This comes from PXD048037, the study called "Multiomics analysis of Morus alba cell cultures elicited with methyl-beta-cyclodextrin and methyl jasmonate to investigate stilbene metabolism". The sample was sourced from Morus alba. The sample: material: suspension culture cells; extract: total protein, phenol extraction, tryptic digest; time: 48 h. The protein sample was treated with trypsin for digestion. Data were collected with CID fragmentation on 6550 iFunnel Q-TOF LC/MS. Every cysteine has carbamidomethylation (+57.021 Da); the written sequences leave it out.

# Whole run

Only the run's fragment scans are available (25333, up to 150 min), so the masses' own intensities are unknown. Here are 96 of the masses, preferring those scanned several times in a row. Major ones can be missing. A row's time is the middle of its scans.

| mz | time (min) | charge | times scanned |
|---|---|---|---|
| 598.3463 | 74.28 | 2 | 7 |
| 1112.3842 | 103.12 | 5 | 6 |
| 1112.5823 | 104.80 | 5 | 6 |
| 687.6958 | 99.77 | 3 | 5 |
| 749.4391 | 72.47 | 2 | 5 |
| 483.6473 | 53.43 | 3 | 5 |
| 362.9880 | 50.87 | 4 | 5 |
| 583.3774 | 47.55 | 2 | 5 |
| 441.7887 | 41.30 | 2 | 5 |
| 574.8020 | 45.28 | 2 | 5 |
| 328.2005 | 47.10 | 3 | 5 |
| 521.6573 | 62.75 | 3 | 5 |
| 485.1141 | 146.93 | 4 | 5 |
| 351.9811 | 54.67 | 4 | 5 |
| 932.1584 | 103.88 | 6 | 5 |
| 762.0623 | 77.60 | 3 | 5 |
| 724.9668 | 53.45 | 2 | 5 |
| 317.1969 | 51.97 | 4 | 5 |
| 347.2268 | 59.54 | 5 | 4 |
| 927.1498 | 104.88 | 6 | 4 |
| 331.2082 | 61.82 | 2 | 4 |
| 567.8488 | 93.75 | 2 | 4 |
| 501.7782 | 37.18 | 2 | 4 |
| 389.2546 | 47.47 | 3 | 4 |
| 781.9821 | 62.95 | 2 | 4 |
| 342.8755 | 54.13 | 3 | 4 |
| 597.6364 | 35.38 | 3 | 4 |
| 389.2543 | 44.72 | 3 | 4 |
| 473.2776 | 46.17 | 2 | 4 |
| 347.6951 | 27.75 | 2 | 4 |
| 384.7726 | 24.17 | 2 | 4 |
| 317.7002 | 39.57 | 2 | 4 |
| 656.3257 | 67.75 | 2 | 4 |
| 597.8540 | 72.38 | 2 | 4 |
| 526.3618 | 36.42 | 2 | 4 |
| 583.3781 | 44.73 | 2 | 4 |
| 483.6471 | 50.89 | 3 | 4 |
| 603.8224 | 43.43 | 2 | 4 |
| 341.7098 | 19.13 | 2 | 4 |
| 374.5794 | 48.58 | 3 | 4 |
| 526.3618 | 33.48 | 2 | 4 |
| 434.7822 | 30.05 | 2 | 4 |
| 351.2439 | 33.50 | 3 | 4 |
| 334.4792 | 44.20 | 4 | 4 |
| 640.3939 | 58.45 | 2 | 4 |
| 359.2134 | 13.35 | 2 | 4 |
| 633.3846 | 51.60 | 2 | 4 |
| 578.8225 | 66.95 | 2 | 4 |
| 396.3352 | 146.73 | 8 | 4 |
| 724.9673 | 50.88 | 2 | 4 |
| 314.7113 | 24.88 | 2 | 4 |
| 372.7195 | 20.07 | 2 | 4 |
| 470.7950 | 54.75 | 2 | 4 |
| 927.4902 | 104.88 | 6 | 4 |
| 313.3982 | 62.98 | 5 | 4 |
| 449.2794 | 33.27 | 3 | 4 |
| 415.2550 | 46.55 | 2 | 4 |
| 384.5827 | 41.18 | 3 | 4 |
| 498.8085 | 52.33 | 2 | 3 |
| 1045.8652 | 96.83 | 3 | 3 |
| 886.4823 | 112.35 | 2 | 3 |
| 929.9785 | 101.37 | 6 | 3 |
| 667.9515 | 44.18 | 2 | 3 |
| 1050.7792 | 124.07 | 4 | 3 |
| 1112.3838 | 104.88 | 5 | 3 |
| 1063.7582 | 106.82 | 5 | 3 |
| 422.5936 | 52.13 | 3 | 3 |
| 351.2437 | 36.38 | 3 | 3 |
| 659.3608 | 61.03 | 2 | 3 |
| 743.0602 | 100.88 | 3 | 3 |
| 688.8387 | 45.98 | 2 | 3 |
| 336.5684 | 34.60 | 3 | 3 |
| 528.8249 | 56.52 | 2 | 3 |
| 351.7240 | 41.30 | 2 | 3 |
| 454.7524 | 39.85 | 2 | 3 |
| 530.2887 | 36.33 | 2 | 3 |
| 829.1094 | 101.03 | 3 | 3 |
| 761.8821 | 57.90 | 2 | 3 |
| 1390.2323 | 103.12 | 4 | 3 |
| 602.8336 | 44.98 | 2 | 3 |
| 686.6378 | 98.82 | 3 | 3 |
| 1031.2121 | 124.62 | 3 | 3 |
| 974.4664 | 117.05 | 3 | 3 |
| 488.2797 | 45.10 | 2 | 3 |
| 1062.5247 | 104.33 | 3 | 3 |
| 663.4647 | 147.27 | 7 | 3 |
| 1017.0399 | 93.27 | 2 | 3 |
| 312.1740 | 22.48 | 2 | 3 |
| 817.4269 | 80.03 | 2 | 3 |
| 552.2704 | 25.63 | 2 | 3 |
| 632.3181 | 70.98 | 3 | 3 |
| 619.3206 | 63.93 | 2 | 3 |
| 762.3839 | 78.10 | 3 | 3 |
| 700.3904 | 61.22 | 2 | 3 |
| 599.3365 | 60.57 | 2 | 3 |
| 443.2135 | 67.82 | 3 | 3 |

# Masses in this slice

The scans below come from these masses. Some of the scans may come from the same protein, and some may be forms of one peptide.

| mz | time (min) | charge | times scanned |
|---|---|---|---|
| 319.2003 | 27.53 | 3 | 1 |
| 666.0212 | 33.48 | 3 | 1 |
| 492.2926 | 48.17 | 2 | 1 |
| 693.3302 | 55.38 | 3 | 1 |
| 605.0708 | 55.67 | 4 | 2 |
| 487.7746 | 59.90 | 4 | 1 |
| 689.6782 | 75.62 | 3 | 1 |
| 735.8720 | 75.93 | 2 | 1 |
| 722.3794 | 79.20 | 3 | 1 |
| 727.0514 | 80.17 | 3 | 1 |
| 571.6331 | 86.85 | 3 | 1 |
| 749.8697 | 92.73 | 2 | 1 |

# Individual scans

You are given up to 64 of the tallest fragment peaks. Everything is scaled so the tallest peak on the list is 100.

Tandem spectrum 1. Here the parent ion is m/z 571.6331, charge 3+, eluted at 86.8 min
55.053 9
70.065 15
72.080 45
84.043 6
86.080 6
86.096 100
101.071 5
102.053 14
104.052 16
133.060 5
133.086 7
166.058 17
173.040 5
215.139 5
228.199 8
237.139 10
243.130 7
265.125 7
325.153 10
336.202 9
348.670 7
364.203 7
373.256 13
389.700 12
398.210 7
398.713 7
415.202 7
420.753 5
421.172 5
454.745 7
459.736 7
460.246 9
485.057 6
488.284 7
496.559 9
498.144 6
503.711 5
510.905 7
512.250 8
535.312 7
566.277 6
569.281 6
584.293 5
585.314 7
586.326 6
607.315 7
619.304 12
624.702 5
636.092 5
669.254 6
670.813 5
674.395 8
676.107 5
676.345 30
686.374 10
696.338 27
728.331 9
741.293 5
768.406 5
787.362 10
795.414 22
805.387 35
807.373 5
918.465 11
Matches: no peptide assigned

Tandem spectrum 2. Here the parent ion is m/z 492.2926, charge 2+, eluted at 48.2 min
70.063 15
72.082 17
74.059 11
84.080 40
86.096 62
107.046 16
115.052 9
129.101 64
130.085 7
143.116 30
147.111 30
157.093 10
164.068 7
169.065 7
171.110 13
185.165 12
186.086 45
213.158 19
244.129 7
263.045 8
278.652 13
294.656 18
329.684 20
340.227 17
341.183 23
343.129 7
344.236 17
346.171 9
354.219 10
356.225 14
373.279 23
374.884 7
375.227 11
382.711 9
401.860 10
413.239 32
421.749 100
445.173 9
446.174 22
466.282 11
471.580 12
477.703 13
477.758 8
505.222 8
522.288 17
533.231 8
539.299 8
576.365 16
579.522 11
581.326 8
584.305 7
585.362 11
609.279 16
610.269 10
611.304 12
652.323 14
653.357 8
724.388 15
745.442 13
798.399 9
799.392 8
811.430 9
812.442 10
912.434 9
Matches:
1) [Formyl]-IPDKEILK (85%)
Fragment ions: 70.063: P immonium, 84.080: K-NH3 immonium, 86.096: L/I immonium, 129.101: y1-H2O+, 130.085: y1-NH3+, 147.111: y1+, 373.279: y3+, 413.239: y7-NH3++, 421.749: y7++, 611.304: b5+, 724.388: b6+, 745.442: y6+

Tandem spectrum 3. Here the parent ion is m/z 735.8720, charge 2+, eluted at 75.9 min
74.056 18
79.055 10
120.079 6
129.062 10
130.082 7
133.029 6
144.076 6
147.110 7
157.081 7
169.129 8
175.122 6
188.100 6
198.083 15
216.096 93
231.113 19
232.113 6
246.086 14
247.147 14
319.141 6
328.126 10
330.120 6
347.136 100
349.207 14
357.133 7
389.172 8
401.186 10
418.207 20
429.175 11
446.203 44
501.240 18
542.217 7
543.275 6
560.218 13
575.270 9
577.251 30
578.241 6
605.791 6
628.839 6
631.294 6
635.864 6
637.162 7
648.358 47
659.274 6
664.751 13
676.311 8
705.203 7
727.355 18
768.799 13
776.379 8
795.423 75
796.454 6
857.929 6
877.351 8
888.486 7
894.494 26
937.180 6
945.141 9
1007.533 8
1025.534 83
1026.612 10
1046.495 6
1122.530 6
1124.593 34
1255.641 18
Matches:
1) TNMVMVFGEITTK (99%)
Fragment ions: 120.079: F immonium, 147.110: y1+, 188.100: a2+, 198.083: b2-H2O+, 216.096: b2+, 319.141: a3+, 347.136: b3+, 349.207: y3+, 429.175: b4-NH3+, 446.203: b4+, 560.218: b5-NH3+, 577.251: b5+, 648.358: y6+, 676.311: b6+, 727.355: precursor-NH3++, 795.423: y7+, 894.494: y8+, 1007.533: y9-H2O+, 1025.534: y9+, 1122.530: b10+, 1124.593: y10+, 1255.641: y11+

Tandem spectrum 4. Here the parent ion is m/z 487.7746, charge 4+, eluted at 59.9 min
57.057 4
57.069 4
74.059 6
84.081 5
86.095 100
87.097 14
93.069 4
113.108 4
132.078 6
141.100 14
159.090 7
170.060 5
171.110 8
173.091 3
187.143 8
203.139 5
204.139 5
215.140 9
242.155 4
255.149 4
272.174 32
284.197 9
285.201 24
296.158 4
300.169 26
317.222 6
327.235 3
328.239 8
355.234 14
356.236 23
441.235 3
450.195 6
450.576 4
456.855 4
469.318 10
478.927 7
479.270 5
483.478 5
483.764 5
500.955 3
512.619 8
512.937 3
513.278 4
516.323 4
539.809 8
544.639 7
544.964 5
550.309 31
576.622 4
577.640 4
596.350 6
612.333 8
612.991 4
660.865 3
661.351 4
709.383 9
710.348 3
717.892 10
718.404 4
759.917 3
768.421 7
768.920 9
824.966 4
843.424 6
Matches:
1) IWITNEIIHNPTVNKR (99%)
Fragment ions: 74.059: T immonium, 84.081: K-NH3 immonium, 86.095: L/I immonium, 159.090: W immonium, 187.143: IT-CO internal, 215.140: IT internal, 272.174: a2+, 285.201: y2-H2O+, 300.169: b2+, 478.927: y12+++, 512.619: y13+++, 516.323: y4+, 539.809: y9++, 550.309: y14+++, 596.350: y10++, 612.333: y15+++, 660.865: y11++, 709.383: y12-NH3++, 717.892: y12++, 759.917: y13-NH3++, 768.421: y13++, 768.920: y13++ isotope, 824.966: y14++

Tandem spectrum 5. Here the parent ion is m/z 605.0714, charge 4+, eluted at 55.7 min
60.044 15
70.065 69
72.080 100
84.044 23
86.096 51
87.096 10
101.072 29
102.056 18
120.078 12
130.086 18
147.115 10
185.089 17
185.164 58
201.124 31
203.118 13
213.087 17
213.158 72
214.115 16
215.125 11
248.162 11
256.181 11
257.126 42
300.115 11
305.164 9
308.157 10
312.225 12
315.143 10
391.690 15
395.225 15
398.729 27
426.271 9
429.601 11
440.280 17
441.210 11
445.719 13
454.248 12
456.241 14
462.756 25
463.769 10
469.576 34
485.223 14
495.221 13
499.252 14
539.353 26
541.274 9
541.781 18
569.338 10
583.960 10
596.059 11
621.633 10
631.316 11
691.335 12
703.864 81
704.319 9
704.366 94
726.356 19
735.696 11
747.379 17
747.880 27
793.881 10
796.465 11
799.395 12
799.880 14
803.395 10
Matches:
1) VLVNIEQQSPDIAQGVHGHFTK (99%)
Fragment ions: 60.044: S immonium, 70.065: P immonium, 72.080: V immonium, 84.044: E-H2O immonium, 86.096: L/I immonium, 101.072: Q immonium, 102.056: E immonium, 120.078: F immonium, 130.086: y1-NH3+, 147.115: y1+, 185.164: a2+, 213.087: PD internal, 213.158: b2+, 248.162: y2+, 257.126: QQ internal, 300.115: SPD internal, 312.225: b3+, 395.225: y3+, 426.271: b4+, 441.210: QQSP internal, 456.241: VNIE internal, 469.576: y13+++, 499.252: IEQQ internal, 539.353: b5+, 541.274: y10++, 583.960: y16+++, 703.864: y13++, 704.366: y13++ isotope, 726.356: y6+, 735.696: y20+++, 747.379: y14++, 747.880: y14++ isotope, 796.465: b7+

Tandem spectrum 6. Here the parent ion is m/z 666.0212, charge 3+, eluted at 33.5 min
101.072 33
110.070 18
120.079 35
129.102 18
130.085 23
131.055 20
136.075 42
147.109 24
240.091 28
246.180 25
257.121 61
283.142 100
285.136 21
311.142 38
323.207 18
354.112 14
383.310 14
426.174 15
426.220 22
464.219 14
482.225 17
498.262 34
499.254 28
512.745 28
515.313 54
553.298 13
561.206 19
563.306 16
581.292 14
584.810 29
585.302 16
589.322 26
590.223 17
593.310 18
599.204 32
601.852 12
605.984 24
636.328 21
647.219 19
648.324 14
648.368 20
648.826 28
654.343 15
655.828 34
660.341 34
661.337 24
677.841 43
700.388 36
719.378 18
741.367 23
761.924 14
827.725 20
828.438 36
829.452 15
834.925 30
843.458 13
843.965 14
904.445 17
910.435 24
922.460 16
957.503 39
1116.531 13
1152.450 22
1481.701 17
Matches:
1) YFLHQHTIQQGQPATVK (90%)
Fragment ions: 101.072: Q immonium, 110.070: H immonium, 120.079: F immonium, 129.102: y1-H2O+, 130.085: y1-NH3+, 136.075: Y immonium, 246.180: y2+, 283.142: a2+, 311.142: b2+, 464.219: b7++, 515.313: y5+, 648.826: b10++, 654.343: y12++, 660.341: precursor-NH3+++, 700.388: y7+, 741.367: b12++, 828.438: y8+, 834.925: y15-NH3++, 843.458: y15++, 843.965: y15++ isotope, 910.435: b7-NH3+, 1481.701: b12+

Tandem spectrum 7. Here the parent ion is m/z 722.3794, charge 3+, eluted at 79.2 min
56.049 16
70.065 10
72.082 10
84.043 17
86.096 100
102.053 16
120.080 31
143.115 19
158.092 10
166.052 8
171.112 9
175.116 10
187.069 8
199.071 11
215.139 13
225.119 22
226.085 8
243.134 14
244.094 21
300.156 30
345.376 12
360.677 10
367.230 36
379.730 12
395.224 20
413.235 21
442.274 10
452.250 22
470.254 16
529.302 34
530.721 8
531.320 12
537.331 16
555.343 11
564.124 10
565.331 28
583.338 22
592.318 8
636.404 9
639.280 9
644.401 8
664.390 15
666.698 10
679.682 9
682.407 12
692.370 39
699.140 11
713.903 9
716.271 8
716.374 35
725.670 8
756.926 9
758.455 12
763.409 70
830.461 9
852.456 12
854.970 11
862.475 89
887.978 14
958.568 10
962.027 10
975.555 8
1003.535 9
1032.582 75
Matches:
1) ENFDFRPGM[Oxidation]IAINLDLKR (90%)
Fragment ions: 70.065: P immonium, 84.043: E-H2O immonium, 86.096: L/I immonium, 102.053: a1+, 120.080: F immonium, 158.092: y1-NH3+, 175.116: y1+, 226.085: b2-H2O+, 244.094: b2+, 379.730: y6++, 531.320: y4+, 592.318: y15+++, 639.280: b11-NH3++, 644.401: y5+, 716.374: precursor-H2O+++, 756.926: y13++, 758.455: y6+, 830.461: y14++, 887.978: y15++
Probably co-isolated: ELGIGIVAYSPLGR (2+, m/z 722.91): 413.235: b4+, 442.274: y4+, 470.254: b5+, 529.302: y5+, 583.338: b6+, 682.407: b7+, 692.370: y6+, 763.409: y7+, 862.475: y8+, 975.555: y9+, 1003.535: b10+, 1032.582: y10+

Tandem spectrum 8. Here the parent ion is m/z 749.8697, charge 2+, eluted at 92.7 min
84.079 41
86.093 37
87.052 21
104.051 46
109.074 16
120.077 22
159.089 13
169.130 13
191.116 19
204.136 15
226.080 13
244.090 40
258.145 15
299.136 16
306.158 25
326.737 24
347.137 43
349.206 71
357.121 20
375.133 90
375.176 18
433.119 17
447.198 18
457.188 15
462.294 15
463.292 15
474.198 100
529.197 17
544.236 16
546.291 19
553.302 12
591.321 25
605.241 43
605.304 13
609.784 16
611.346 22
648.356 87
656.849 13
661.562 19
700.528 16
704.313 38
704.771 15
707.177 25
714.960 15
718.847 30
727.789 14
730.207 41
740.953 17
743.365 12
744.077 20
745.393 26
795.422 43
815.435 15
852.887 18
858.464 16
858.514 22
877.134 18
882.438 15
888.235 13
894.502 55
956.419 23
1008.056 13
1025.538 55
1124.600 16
Relative to scan 3, the neutral mass is about 28.00 Da heavier. The peaks in common include that scan's y3+, y6+, y7+, y8+, y9+ and y10+. Shifted by that mass: scan 3's b2+ to 244.090, b3+ to 375.133, b4+ to 474.198, b5+ to 605.241, b6+ to 704.313.
Matches:
1) [Formyl]-TNMVMVFGEITTK (85%)
Fragment ions: 84.079: K-NH3 immonium, 104.051: M immonium, 226.080: b2-H2O+, 244.090: b2+, 347.137: a3+, 349.206: y3+, 357.121: b3-H2O+, 375.133: b3+, 462.294: y4+, 474.198: b4+, 605.241: b5+, 648.356: y6+, 704.313: b6+, 795.422: y7+, 894.502: y8+, 1025.538: y9+, 1124.600: y10+

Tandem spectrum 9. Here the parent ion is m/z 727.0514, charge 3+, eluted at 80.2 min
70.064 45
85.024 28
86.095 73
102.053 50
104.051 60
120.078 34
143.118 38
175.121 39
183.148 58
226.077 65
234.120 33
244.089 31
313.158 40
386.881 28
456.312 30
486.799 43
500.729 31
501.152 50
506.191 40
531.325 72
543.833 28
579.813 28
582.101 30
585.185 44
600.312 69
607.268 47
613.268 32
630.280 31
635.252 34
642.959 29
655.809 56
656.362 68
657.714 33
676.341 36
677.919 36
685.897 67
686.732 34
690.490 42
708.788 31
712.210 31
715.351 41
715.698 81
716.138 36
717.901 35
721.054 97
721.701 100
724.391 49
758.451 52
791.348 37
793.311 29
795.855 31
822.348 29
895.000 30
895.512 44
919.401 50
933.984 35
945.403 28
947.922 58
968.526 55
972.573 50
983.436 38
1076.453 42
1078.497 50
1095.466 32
Matches:
1) ENFDFRPGMITINLDLKR (90%)
Fragment ions: 70.064: P immonium, 86.095: L/I immonium, 104.051: M immonium, 120.078: F immonium, 175.121: y1+, 244.089: b2+, 486.799: y8++, 506.191: b4+, 531.325: y4+, 635.252: b5-H2O+, 685.897: y12++, 721.054: precursor-H2O+++, 758.451: y6+, 791.348: b6-H2O+, 895.000: y15++, 945.403: b8-H2O+, 968.526: y16++, 972.573: y8+, 1076.453: b9-H2O+

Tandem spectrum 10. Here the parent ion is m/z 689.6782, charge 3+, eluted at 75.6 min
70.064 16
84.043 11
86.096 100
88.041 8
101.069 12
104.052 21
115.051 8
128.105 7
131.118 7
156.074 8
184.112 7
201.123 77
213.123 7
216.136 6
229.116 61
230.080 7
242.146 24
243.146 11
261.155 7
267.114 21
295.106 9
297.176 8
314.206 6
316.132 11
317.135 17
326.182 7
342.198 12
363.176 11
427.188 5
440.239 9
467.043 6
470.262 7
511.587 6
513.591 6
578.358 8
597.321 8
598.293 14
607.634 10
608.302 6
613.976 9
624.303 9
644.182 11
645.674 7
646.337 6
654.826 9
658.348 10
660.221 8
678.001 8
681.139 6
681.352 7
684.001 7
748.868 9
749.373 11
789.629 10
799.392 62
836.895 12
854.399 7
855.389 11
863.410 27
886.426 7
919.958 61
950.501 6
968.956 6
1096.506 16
Matches:
1) DILQTGMIVGGWDKYEGGK (99%)
Fragment ions: 86.096: L/I immonium, 104.052: M immonium, 115.051: GG internal, 201.123: a2+, 229.116: b2+, 243.146: y3-H2O+, 261.155: y3+, 314.206: a3+, 342.198: b3+, 470.262: b4+, 598.293: y11++, 654.826: y12++, 681.352: y6+, 684.001: precursor-NH3+++, 748.868: y14++, 749.373: b14-NH3++, 799.392: y15++, 854.399: y16-H2O++, 863.410: y16++, 919.958: y17++, 1096.506: y10+

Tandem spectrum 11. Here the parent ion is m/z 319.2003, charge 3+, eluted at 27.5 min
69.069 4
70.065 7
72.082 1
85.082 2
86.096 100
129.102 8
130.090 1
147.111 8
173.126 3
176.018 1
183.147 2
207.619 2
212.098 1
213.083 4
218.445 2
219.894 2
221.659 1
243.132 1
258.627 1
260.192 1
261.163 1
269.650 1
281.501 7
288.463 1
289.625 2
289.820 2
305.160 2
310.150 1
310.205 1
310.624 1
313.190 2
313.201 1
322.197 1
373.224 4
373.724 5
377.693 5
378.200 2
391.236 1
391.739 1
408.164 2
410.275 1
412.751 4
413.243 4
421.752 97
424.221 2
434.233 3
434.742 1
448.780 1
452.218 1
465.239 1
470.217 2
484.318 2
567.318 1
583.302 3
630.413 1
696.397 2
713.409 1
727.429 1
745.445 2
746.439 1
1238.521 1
Relative to scan 2, this peptide measures about 27.99 Da lighter. The peaks in common include scan 2's y1+, y6+ and y7++. Moved by the same mass: that scan's b5+ to 583.302, b6+ to 696.397.
Matches:
1) IPDKEILK (99%)
Fragment ions: 70.065: P immonium, 86.096: L/I immonium, 129.102: y1-H2O+, 147.111: y1+, 183.147: a2+, 243.132: EI internal, 260.192: y2+, 281.501: y7+++, 313.190: precursor-H2O+++, 373.224: y6++, 412.751: y7-H2O++, 413.243: y7-NH3++, 421.752: y7++, 484.318: y4-H2O+, 583.302: b5+, 630.413: y5+, 696.397: b6+, 727.429: y6-H2O+, 745.445: y6+

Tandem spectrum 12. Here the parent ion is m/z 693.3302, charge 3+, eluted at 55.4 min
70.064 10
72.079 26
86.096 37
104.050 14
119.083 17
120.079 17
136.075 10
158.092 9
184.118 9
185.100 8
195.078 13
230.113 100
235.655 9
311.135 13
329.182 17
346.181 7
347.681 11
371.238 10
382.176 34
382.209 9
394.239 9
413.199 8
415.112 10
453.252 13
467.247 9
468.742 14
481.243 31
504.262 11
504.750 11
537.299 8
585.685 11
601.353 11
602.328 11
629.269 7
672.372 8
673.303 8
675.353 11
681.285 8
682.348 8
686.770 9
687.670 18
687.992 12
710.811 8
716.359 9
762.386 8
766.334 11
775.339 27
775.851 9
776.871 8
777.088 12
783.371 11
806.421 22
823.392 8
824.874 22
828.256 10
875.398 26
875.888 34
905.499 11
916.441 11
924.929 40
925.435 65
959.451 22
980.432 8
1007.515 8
Matches:
1) TQVTVEYYNDNGAMVPVR with a sodium ion in place of a proton (+21.982 Da) (unlocalised) (40%)
Fragment ions: 70.064: P immonium, 72.079: V immonium, 104.050: M immonium, 136.075: Y immonium, 158.092: y1-NH3+, 230.113: b2+, 235.655: y4++, 329.182: b3+, 371.238: y3+, 413.199: b4-NH3+, 601.353: y5+, 710.811: y12++, 766.334: y13-H2O++, 775.339: y13++, 824.874: y14++, 875.398: y15++, 924.929: y16++, 925.435: y16++ isotope

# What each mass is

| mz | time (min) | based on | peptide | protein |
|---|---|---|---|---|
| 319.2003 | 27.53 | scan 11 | IPDKEILK | S-adenosylmethionine synthase (W9RAW2) |
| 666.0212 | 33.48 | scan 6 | YFLHQHTIQQGQPATVK | Proteasome subunit beta (W9S9W3) |
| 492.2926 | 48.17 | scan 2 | [Formyl]-IPDKEILK | S-adenosylmethionine synthase (W9RAW2) |
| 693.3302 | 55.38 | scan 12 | TQVTVEYYNDNGAMVPVR, carrying a sodium ion in place of a proton (+21.982 Da) at an undetermined site (only a guess) | S-adenosylmethionine synthase (W9RAW2), if the peptide is right |
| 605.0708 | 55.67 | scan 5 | VLVNIEQQSPDIAQGVHGHFTK | a variant or close relative of S-adenosylmethionine synthase (W9RAW2) |
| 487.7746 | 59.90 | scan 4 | IWITNEIIHNPTVNKR | 4-hydroxy-3-methylbut-2-enyl diphosphate reductase (A0A0M4K5E2) |
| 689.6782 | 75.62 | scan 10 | DILQTGMIVGGWDKYEGGK | Proteasome subunit beta (W9S9W3) |
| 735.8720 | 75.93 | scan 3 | TNMVMVFGEITTK | S-adenosylmethionine synthase (W9RAW2) |
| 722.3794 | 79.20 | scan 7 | ENFDFRPGM[Oxidation]IAINLDLKR | S-adenosylmethionine synthase (W9RAW2) |
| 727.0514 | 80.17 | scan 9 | ENFDFRPGMITINLDLKR | a variant or close relative of S-adenosylmethionine synthase (W9RAW2) |
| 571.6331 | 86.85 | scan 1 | unknown | - |
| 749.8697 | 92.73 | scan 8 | [Formyl]-TNMVMVFGEITTK | S-adenosylmethionine synthase (W9RAW2) |

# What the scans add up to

- Scans 2, 3, 5, 7, 8, 9 and 11: 5 peptides of S-adenosylmethionine synthase (L484_025140, W9RAW2, Morus notabilis) or of its close relatives. Scan 12 may belong here too.
- Scans 6 and 10: 2 peptides of Proteasome subunit beta (L484_019878, W9S9W3, Morus notabilis). These scans cover residues 77-93 and 108-126 of its 245 residues.